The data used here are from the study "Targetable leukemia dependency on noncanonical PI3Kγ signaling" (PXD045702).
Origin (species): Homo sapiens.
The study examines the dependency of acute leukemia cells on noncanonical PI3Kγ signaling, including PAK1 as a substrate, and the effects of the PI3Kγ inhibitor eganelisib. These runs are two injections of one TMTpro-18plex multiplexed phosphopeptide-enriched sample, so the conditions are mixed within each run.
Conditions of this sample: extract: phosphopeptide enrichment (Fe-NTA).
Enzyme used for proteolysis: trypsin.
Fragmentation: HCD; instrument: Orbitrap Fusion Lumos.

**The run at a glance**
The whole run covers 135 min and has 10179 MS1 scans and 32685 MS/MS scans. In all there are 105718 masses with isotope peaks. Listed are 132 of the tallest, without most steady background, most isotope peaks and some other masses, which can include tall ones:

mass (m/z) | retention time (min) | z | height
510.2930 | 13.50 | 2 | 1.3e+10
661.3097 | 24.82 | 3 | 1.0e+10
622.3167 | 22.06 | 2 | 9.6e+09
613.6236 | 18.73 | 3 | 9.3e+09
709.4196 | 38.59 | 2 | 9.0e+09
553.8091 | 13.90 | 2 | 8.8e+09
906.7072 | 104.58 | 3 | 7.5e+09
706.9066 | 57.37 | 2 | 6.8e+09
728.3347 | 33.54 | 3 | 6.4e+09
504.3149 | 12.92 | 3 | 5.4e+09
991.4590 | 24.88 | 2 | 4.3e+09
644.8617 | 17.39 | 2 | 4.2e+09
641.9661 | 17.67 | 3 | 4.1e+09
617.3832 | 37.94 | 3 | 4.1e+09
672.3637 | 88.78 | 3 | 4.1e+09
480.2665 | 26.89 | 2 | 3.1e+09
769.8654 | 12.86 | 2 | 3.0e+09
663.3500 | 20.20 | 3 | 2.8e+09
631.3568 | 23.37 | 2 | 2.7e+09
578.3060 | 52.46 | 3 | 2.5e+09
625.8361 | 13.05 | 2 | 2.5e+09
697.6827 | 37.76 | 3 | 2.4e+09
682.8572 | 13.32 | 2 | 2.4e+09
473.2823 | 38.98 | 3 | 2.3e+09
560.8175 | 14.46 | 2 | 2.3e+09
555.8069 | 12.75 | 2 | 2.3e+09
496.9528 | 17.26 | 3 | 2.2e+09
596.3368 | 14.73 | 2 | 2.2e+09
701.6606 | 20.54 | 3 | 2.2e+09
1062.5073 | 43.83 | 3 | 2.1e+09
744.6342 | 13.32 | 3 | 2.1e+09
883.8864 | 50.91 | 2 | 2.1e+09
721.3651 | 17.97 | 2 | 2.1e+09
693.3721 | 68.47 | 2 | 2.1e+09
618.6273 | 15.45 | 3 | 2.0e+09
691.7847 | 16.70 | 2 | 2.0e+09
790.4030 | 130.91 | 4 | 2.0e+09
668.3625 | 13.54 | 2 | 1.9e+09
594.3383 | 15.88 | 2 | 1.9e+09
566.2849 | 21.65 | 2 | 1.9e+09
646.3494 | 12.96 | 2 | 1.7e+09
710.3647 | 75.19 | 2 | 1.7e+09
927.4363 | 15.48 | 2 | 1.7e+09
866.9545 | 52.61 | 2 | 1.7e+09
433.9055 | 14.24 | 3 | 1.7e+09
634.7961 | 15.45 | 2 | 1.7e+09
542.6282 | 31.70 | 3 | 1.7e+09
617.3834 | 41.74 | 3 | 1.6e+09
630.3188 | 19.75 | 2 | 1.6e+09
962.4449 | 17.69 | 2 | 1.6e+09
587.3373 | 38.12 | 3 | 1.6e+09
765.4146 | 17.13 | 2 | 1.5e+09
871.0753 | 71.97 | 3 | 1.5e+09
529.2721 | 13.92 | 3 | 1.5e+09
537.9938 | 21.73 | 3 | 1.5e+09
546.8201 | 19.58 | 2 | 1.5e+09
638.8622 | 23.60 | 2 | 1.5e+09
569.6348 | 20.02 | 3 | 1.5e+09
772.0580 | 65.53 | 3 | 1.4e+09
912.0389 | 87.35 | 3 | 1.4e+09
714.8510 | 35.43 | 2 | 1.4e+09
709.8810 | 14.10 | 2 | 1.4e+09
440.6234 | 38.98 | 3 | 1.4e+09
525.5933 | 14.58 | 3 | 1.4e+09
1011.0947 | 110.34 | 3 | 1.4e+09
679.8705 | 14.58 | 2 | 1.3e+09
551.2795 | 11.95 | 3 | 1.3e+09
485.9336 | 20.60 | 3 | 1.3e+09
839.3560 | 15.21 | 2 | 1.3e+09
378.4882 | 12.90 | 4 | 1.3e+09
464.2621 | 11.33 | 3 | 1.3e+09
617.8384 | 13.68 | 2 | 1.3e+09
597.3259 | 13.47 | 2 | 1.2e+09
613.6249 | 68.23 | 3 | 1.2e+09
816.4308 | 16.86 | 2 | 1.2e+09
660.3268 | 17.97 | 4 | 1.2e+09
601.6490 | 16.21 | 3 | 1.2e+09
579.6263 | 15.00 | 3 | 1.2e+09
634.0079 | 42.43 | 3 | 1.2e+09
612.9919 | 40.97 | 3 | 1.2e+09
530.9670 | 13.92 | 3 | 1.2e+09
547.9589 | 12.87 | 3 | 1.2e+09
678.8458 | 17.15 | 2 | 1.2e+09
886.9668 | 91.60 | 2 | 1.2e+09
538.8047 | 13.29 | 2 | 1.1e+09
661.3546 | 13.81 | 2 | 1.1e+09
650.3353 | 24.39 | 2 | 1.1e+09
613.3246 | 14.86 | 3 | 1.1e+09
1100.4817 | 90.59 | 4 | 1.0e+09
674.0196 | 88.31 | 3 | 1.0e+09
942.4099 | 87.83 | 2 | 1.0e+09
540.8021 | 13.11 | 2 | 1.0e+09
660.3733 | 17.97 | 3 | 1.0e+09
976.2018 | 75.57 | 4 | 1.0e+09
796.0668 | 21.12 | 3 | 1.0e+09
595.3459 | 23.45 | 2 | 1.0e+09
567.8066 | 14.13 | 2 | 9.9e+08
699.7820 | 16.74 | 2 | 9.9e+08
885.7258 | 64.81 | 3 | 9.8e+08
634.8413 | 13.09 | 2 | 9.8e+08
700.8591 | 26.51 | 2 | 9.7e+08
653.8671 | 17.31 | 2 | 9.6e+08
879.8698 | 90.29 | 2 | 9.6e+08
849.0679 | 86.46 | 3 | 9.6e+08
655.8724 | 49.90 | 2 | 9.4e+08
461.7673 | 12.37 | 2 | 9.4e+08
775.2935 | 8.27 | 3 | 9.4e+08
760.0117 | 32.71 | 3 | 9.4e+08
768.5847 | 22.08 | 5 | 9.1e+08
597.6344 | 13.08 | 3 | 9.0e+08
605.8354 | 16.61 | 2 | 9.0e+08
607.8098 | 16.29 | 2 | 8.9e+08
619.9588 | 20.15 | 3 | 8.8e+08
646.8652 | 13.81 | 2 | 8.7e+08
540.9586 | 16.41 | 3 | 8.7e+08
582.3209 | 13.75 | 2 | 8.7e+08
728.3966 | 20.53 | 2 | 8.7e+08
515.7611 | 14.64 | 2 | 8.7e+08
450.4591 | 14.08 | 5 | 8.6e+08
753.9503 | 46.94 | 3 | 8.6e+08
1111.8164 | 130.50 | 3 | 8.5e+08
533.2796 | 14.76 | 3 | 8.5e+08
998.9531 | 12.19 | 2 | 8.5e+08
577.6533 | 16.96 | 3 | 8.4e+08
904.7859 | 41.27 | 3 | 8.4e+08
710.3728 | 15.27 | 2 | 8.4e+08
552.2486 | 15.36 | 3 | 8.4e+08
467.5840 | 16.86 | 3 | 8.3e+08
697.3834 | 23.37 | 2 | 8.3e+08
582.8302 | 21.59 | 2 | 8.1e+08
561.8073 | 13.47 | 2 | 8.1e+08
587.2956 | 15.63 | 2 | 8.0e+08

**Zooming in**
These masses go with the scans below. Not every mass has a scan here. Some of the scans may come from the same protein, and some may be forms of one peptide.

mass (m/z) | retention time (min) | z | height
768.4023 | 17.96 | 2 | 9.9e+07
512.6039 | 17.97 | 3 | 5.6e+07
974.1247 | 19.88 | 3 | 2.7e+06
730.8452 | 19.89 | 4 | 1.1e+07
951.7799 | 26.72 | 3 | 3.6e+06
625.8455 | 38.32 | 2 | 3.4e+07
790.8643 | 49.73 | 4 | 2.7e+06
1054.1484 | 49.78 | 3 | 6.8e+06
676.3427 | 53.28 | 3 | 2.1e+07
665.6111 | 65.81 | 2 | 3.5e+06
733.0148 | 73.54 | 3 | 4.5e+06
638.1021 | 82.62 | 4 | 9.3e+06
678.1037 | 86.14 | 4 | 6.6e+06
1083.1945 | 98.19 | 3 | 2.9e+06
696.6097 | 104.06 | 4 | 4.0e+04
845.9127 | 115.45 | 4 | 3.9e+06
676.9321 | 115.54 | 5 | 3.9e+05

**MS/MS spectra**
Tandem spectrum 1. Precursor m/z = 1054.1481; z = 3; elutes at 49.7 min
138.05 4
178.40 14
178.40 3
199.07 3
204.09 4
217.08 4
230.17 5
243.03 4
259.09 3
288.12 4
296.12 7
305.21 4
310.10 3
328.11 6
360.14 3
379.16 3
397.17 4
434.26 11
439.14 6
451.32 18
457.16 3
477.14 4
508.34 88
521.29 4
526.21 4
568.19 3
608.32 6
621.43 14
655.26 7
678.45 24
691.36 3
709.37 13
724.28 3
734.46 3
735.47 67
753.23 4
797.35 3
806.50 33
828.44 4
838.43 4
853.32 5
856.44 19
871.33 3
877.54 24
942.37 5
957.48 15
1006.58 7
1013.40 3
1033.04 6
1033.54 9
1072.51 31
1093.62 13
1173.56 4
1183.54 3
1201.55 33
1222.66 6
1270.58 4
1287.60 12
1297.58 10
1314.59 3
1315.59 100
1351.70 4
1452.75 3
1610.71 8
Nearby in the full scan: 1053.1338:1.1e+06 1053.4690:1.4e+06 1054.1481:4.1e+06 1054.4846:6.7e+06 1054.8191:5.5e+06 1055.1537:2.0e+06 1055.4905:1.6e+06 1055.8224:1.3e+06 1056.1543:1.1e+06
Labelled peaks: 451.32 (y1); 508.34 (y2); 621.43 (y3); 678.45 (y4); 735.47 (y5); 806.50 (y6); 877.54 (y7); 1006.58 (y8); 1093.62 (y9); 1222.66 (y10); 1351.70 (y11); 1452.75 (y12); 434.26 (b1); 521.29 (b2); 608.32 (b3); 709.37 (b4); 856.44 (b5); 957.48 (b6); 1072.51 (b7); 1201.55 (b8); 1315.59 (b9); 691.36 (b4-H2O); 838.43 (b5-H2O); 1183.54 (b8-H2O); 1297.58 (b9-H2O); 1610.71 (b12-H3PO4); 828.44 (a5); 1173.56 (a8); 1287.60 (a9); 199.07 (internal TD-H2O); 217.08 (internal TD); 259.09 (internal EE); 288.12 (internal SEA); 360.14 (internal ETE); 753.23 (internal PS[Phospho]ETEE); 305.21 (intact tag)
Top hit: [TMTpro]-ESSTFTDENPS[Phospho]ETEESEAAGGIGK[TMTpro] [0.95]
From: Isoform 3 of Ligand-dependent corepressor (LCOR, Q96JN0-3)

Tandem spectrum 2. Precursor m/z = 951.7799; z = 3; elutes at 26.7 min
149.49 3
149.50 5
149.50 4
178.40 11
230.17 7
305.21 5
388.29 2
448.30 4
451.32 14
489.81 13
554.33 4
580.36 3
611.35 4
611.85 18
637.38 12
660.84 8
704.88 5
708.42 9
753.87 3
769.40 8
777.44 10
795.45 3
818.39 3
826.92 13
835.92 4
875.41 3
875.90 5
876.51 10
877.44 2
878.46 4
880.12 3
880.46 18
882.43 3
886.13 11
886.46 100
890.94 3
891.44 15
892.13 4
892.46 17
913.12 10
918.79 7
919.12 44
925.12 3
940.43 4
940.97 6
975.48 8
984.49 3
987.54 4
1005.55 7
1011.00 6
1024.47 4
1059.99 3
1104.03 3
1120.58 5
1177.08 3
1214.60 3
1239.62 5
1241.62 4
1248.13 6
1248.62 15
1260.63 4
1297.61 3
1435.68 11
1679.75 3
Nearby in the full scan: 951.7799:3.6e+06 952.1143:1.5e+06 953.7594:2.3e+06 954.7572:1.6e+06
Labelled peaks: 451.32 (y1); 580.36 (y2); 637.38 (y3); 708.42 (y4); 875.41 (y5); 660.84 (b6++); 753.87 (b8++); 818.39 (b9++); 875.90 (b10++); 940.43 (b11++); 777.44 (y5-H3PO4); 1005.55 (y7-H3PO4); 1120.58 (y8-H3PO4); 1435.68 (y11-H3PO4); 1679.75 (y13-H3PO4); 489.81 (b4-H3PO4++); 554.33 (b5-H3PO4++); 611.85 (b6-H3PO4++); 704.88 (b8-H3PO4++); 769.40 (b9-H3PO4++); 826.92 (b10-H3PO4++); 891.44 (b11-H3PO4++); 940.97 (b12-H3PO4++); 1024.47 (b13-H3PO4++); 1059.99 (b14-H3PO4++); 919.12 (precursor-H3PO4+++); 305.21 (intact tag)
Top hit: [TMTpro]-S[Phospho]K[TMTpro]ATEDGEEDEVS[Phospho]AGEK[TMTpro] [0.50]; alternatively [TMTpro]-SK[TMTpro]AT[Phospho]EDGEEDEVS[Phospho]AGEK[TMTpro] [0.45]
These differ only in where the modification sits.
From: Fanconi anemia group D2 protein (FANCD2, Q9BXW9)

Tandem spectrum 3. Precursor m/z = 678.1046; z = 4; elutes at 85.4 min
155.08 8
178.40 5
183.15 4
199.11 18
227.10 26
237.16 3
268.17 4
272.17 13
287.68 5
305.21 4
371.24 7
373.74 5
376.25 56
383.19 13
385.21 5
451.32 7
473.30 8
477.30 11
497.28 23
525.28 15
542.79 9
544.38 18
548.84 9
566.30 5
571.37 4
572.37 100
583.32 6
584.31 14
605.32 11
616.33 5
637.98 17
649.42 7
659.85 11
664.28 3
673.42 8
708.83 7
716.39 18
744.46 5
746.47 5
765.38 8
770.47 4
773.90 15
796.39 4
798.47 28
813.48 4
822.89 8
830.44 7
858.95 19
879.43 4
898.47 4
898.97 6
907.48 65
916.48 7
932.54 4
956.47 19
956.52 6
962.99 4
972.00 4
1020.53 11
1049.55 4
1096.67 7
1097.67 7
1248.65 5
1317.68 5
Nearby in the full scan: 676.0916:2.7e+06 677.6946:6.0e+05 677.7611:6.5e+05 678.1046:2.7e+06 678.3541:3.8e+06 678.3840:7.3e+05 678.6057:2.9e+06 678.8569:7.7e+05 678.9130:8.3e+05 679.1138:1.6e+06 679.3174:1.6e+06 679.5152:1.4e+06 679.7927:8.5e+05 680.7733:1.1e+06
Labelled peaks: 272.17 (y2); 497.28 (y4); 584.31 (y5); 796.39 (y7); 1049.55 (y9); 525.28 (y9++); 708.83 (y12++); 765.38 (y13++); 822.89 (y14++); 879.43 (y15++); 956.47 (y17++); 637.98 (y17+++); 376.25 (b1); 473.30 (b2); 572.37 (b3); 798.47 (b5); 566.30 (y5-H2O); 616.33 (y11-H3PO4++); 659.85 (y12-H3PO4++); 716.39 (y13-H3PO4++); 773.90 (y14-H3PO4++); 830.44 (y15-H3PO4++); 858.95 (y16-H3PO4++); 907.48 (y17-H3PO4++); 972.00 (y18-H3PO4++); 1020.53 (y19-H3PO4++); 544.38 (a3); 770.47 (a5); 155.08 (internal PG); 199.11 (internal PE-CO); 227.10 (internal PE); 268.17 (internal PGL); 383.19 (internal PGLD); 305.21 (intact tag)
Top hit: [TMTpro]-APVPEPGLDLSLS[Phospho]PRPDSPQPR [0.98]
From: Protein phosphatase 1 regulatory subunit 35 (PPP1R35, Q8TAP8)

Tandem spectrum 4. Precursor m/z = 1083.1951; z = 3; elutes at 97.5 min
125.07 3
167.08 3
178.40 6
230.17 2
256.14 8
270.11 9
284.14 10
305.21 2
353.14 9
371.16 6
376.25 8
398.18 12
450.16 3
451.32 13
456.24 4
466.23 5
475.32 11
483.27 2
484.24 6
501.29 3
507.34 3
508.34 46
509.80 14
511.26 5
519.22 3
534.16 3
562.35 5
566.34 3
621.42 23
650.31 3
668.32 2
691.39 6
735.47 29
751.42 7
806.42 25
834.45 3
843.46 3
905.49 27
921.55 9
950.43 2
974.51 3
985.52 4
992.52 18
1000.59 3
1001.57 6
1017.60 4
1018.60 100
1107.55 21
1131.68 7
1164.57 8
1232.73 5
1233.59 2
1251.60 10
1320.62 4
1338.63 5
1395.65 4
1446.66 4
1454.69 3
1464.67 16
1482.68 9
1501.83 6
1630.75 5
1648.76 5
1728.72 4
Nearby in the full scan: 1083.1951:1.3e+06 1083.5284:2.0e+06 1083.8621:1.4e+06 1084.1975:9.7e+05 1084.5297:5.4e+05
Labelled peaks: 451.32 (y1); 508.34 (y2); 621.42 (y3); 735.47 (y4); 921.55 (y5); 1018.60 (y6); 509.80 (y6++); 1131.68 (y7); 566.34 (y7++); 1232.73 (y8); 1501.83 (y11); 751.42 (y11++); 843.46 (y13++); 376.25 (b1); 475.32 (b2); 562.35 (b3); 691.39 (b4); 806.42 (b5); 905.49 (b6); 992.52 (b7); 1107.55 (b8); 1164.57 (b9); 1001.57 (y6-NH3); 501.29 (y6-NH3++); 834.45 (y13-H2O++); 974.51 (b7-H2O); 1233.59 (b10-H3PO4); 1320.62 (b11-H3PO4); 1464.67 (b13-H3PO4); 1648.76 (b15-H3PO4); 1728.72 (b15-H2O); 256.14 (internal PW-CO); 270.11 (internal PGD); 284.14 (internal PW); 371.16 (internal PGDT); 398.18 (internal PWN); 484.24 (internal PGDTL); 511.26 (internal LPWN); 305.21 (intact tag)
Top hit: [TMTpro]-AVSEDVSN[Deamidated]GS[Phospho]SGSPSPGDTLPWNLGK[TMTpro] [0.90]
From: Isoform 2 of Plectin (PLEC, Q15149-2) (or a close relative)

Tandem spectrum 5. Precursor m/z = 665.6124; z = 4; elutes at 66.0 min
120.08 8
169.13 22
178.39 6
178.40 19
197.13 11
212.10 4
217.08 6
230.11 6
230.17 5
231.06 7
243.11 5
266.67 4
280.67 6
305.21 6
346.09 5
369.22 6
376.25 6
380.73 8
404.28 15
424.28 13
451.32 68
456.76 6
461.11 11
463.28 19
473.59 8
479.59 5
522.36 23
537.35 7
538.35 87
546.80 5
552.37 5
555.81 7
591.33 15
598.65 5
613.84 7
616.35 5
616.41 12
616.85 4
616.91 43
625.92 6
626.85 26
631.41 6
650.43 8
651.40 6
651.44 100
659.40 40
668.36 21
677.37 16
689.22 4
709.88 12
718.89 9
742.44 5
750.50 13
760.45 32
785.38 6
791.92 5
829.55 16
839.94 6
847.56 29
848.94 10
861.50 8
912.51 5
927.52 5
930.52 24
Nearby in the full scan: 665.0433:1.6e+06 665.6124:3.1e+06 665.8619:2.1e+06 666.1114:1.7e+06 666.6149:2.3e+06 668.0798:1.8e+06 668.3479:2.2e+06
Labelled peaks: 451.32 (y1); 538.35 (y2); 651.44 (y3); 750.50 (y4); 847.56 (y5); 424.28 (y5++); 376.25 (b1); 463.28 (b2); 659.40 (b4); 760.45 (b5); 861.50 (b6); 829.55 (y5-H2O); 742.44 (b5-H2O); 930.52 (b7-H3PO4); 631.41 (a4); 169.13 (internal PV-CO); 197.13 (internal PV); 212.10 (internal NP); 230.11 (internal TQ); 243.11 (internal QN); 305.21 (intact tag)
Top hit: [TMTpro]-ASPVTTS[Phospho]PTAATTQNPVLSK[TMTpro] [0.90]
From: Isoform 3 of Ligand-dependent corepressor (LCOR, Q96JN0-3) (or a close relative)

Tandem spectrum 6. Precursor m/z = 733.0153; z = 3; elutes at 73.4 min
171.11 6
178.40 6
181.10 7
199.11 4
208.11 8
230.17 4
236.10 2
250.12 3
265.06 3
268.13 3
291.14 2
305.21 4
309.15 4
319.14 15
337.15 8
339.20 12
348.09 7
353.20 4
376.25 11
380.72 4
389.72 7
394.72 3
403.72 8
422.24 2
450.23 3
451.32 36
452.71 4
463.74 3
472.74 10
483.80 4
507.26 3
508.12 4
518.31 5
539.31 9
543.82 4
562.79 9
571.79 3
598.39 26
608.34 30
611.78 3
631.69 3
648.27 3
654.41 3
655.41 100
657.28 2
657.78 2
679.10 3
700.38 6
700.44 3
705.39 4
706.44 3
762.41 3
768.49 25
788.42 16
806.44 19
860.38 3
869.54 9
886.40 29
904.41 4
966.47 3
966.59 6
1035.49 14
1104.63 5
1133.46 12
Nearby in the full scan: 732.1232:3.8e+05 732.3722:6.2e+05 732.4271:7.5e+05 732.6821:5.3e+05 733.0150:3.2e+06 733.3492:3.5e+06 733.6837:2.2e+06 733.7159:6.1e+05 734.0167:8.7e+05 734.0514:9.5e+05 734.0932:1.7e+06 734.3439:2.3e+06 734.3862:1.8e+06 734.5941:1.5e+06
Labelled peaks: 451.32 (y1); 598.39 (y2); 655.41 (y3); 768.49 (y4); 869.54 (y5); 966.59 (y6); 483.80 (y6++); 376.25 (b1); 539.31 (b2); 904.41 (b5); 518.31 (y7-H3PO4++); 608.34 (b3-H3PO4); 705.39 (b4-H3PO4); 806.44 (b5-H3PO4); 886.40 (b5-H2O); 966.47 (b6-H3PO4); 1133.46 (b7-H3PO4); 171.11 (internal LG); 181.10 (internal PT-H2O); 199.11 (internal PT); 265.06 (internal S[Phospho]P); 305.21 (intact tag)
Top hit: [TMTpro]-AYS[Phospho]PTC[Carbamidomethyl]S[Phospho]PTLGFK[TMTpro] [0.99]
From: Transcription factor Gibbin (AHDC1, Q5TGY3)

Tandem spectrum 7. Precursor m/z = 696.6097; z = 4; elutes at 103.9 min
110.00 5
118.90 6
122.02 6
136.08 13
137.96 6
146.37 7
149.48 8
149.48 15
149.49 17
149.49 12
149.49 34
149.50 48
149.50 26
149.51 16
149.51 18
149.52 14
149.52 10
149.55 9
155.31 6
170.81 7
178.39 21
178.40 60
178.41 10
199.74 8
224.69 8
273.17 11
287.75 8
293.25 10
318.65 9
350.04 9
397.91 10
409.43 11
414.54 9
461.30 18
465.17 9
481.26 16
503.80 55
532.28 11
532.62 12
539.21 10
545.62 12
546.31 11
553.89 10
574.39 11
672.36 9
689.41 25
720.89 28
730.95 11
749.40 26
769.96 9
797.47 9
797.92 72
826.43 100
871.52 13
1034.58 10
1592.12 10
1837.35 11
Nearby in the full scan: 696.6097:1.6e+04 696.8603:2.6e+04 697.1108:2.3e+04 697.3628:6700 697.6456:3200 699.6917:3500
Labelled peaks: 672.36 (y11++); 720.89 (y12++); 749.40 (y13++); 797.92 (y14++); 532.28 (y14+++); 826.43 (y15++); 461.30 (b2); 574.39 (b3); 689.41 (b4); 871.52 (b6-H3PO4); 1034.58 (b7-H3PO4); 136.08 (immonium Y); 532.62 (y14+++ M+1)
Top hit: [TMTpro]-GVLDLS[Phospho]YGPGPSLRPQNVTSWR [0.90]
From: Protein PRRC2B (PRRC2B, Q5JSZ5)

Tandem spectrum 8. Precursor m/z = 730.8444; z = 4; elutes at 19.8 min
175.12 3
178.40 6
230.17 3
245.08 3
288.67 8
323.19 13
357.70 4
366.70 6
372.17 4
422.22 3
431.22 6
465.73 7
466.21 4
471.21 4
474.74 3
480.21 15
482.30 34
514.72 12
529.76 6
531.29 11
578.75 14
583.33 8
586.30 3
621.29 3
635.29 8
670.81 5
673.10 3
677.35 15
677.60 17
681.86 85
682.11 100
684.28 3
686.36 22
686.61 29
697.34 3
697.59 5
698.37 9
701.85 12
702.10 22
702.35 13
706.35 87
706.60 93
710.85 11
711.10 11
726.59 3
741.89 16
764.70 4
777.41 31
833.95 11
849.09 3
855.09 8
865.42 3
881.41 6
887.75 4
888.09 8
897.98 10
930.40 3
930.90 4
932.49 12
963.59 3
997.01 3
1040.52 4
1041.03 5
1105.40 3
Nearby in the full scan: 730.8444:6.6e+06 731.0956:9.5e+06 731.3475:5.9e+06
Labelled peaks: 175.12 (y1); 531.29 (y5); 963.59 (y6); 482.30 (y6++); 583.33 (y8++); 698.37 (y10++); 741.89 (y11++); 777.41 (y12++); 833.95 (y13++); 897.98 (y14++); 288.67 (b2++); 372.17 (b3++); 480.21 (b5++); 684.28 (b8++); 932.49 (y15-H3PO4++); 997.01 (y16-H3PO4++); 1040.52 (y17-H3PO4++); 323.19 (b3-H3PO4++); 366.70 (b4-H3PO4++); 431.22 (b5-H3PO4++); 471.21 (b5-H2O++); 514.72 (b6-H3PO4++); 578.75 (b7-H3PO4++); 635.29 (b8-H3PO4++); 670.81 (b9-H3PO4++); 930.40 (b14-H3PO4++); 706.35 (precursor-H3PO4++++); 726.59 (precursor-NH3++++); 706.60 (precursor-H3PO4++++ M+1); 930.90 (b14-H3PO4++ M+1); 1041.03 (y17-H3PO4++ M+1)
Top hit: [TMTpro]-RDS[Phospho]SES[Phospho]QLASTESDK[TMTpro]PTTGR [0.98]
From: Isoform 2 of Protein ARK2N (ARK2N, Q96B23-2) (or a close relative)

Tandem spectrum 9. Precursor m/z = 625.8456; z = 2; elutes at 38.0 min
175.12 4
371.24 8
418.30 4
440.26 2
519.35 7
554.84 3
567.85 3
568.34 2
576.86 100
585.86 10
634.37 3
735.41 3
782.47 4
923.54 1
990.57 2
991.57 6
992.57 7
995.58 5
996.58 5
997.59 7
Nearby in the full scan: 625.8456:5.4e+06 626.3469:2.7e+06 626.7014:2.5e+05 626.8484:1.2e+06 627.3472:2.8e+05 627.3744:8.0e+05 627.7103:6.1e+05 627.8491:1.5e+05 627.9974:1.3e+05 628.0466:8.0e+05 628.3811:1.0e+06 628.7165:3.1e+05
Labelled peaks: 175.12 (y1); 371.24 (y3); 418.30 (b1); 519.35 (b2); 440.26 (y4-H3PO4); 634.37 (y6-H3PO4); 735.41 (y7-H3PO4); 782.47 (b5-H3PO4); 576.86 (precursor-H3PO4++)
Top hit: [TMTpro]-LTPPS[Phospho]PVR [0.99]
From: Protein phosphatase 1 regulatory subunit 35 (PPP1R35, Q8TAP8)

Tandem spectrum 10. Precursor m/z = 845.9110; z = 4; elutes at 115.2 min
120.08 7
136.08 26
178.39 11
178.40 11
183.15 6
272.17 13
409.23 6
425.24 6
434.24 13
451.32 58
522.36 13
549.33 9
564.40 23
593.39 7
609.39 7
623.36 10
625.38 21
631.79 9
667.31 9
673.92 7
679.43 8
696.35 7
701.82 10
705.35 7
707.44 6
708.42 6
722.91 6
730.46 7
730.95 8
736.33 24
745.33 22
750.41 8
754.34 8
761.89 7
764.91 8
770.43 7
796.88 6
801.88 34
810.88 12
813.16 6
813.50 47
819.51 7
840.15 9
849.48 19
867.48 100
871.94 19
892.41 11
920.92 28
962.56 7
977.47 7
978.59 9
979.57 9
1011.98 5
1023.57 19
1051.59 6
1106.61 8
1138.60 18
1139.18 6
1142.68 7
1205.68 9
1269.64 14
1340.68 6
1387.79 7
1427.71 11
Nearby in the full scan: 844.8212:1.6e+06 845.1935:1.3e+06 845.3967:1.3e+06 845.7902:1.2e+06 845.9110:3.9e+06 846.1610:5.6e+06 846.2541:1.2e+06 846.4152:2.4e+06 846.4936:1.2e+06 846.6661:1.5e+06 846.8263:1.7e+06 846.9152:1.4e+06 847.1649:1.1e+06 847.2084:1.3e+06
Labelled peaks: 272.17 (y2); 409.23 (y3); 623.36 (y5); 770.43 (y6); 867.48 (y7); 434.24 (y7++); 1023.57 (y9); 1138.60 (y10); 1269.64 (y11); 1340.68 (y12); 1427.71 (y13); 631.79 (b7++); 667.31 (b8++); 754.34 (b10++); 810.88 (b11++); 892.41 (b12++); 920.92 (b13++); 977.47 (b14++); 849.48 (y7-H2O); 425.24 (y7-H2O++); 701.82 (b9-H2O++); 705.35 (b10-H3PO4++); 745.33 (b10-H2O++); 761.89 (b11-H3PO4++); 801.88 (b11-H2O++); 871.94 (b13-H3PO4++); 1011.98 (b15-H2O++); 120.08 (immonium F); 136.08 (immonium Y)
Top hit: [TMTpro]-RNDS[Phospho]IYEASSLYGISAMDGVPFTLHPR [0.98]
From: Multivesicular body subunit 12A (MVB12A, Q96EY5)

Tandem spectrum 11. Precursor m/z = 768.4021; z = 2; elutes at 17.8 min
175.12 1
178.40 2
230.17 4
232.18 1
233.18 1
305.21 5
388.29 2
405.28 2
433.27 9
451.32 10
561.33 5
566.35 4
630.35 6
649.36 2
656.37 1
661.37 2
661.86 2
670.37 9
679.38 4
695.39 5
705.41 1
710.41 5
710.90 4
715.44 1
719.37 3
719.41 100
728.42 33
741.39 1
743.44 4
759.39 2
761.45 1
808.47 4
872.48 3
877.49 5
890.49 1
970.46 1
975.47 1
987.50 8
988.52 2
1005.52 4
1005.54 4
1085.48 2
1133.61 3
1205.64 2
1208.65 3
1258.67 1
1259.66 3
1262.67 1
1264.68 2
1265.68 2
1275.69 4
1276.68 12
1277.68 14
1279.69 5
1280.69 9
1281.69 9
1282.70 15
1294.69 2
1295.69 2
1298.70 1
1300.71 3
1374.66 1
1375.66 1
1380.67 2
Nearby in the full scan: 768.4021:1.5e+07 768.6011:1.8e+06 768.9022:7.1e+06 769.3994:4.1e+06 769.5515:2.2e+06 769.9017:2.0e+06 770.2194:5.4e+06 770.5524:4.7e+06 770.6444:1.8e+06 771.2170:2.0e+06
Labelled peaks: 451.32 (y1); 566.35 (y2); 695.39 (y3); 808.47 (y4); 975.47 (y5); 433.27 (b1); 561.33 (b2); 970.46 (b5); 1085.48 (b6); 877.49 (y5-H3PO4); 1005.54 (y6-H3PO4); 630.35 (b3-H3PO4); 743.44 (b4-H3PO4); 872.48 (b5-H3PO4); 987.50 (b6-H3PO4); 405.28 (a1); 719.41 (precursor-H3PO4++); 759.39 (precursor-H2O++); 305.21 (intact tag)
Top hit: [TMTpro]-QQS[Phospho]IEDK[TMTpro] [0.99]
From: Protein PRRC2B (PRRC2B, Q5JSZ5)

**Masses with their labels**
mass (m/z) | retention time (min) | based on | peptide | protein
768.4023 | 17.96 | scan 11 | [TMTpro]-QQS[Phospho]IEDK[TMTpro] | PRRC2B
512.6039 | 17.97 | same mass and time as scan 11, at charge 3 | [TMTpro]-QQS[Phospho]IEDK[TMTpro] | PRRC2B
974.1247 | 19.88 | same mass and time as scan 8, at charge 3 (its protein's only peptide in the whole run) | [TMTpro]-RDS[Phospho]SES[Phospho]QLASTESDK[TMTpro]PTTGR | ARK2N (or a close relative) (rests on one peptide)
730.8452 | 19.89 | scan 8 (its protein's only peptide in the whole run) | [TMTpro]-RDS[Phospho]SES[Phospho]QLASTESDK[TMTpro]PTTGR | ARK2N (or a close relative) (rests on one peptide)
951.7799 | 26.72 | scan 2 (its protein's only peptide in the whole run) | [TMTpro]-S[Phospho]K[TMTpro]ATEDGEEDEVS[Phospho]AGEK[TMTpro] (site uncertain) | FANCD2 (rests on one peptide)
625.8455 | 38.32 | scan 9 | [TMTpro]-LTPPS[Phospho]PVR | PPP1R35
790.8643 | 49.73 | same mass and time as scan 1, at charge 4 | [TMTpro]-ESSTFTDENPS[Phospho]ETEESEAAGGIGK[TMTpro] | LCOR
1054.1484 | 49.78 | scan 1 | [TMTpro]-ESSTFTDENPS[Phospho]ETEESEAAGGIGK[TMTpro] | LCOR
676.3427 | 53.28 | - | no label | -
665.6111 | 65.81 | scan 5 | [TMTpro]-ASPVTTS[Phospho]PTAATTQNPVLSK[TMTpro] | LCOR (or a close relative)
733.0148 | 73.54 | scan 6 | [TMTpro]-AYS[Phospho]PTC[Carbamidomethyl]S[Phospho]PTLGFK[TMTpro] | AHDC1
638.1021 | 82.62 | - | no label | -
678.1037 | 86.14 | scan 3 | [TMTpro]-APVPEPGLDLSLS[Phospho]PRPDSPQPR | PPP1R35
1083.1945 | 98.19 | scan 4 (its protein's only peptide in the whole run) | [TMTpro]-AVSEDVSN[Deamidated]GS[Phospho]SGSPSPGDTLPWNLGK[TMTpro] | PLEC (or a close relative) (rests on one peptide)
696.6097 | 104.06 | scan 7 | [TMTpro]-GVLDLS[Phospho]YGPGPSLRPQNVTSWR | PRRC2B
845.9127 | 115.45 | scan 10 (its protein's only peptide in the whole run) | [TMTpro]-RNDS[Phospho]IYEASSLYGISAMDGVPFTLHPR | MVB12A (rests on one peptide)
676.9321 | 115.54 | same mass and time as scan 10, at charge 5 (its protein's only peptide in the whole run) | [TMTpro]-RNDS[Phospho]IYEASSLYGISAMDGVPFTLHPR | MVB12A (rests on one peptide)

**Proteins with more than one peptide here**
- Scans 1 and 5: 2 peptides of Isoform 3 of Ligand-dependent corepressor (LCOR, Q96JN0-3). These scans cover residues 36-55 and 749-772 of its 1557 residues. 1 of the peptides could also come from a close relative.
- Scans 3 and 9: 2 peptides of Protein phosphatase 1 regulatory subunit 35 (PPP1R35, Q8TAP8). These scans cover residues 35-56 and 83-90 of its 253 residues.
- Scans 7 and 11: 2 peptides of Protein PRRC2B (PRRC2B, Q5JSZ5). These scans cover residues 189-210 and 478-484 of its 2229 residues.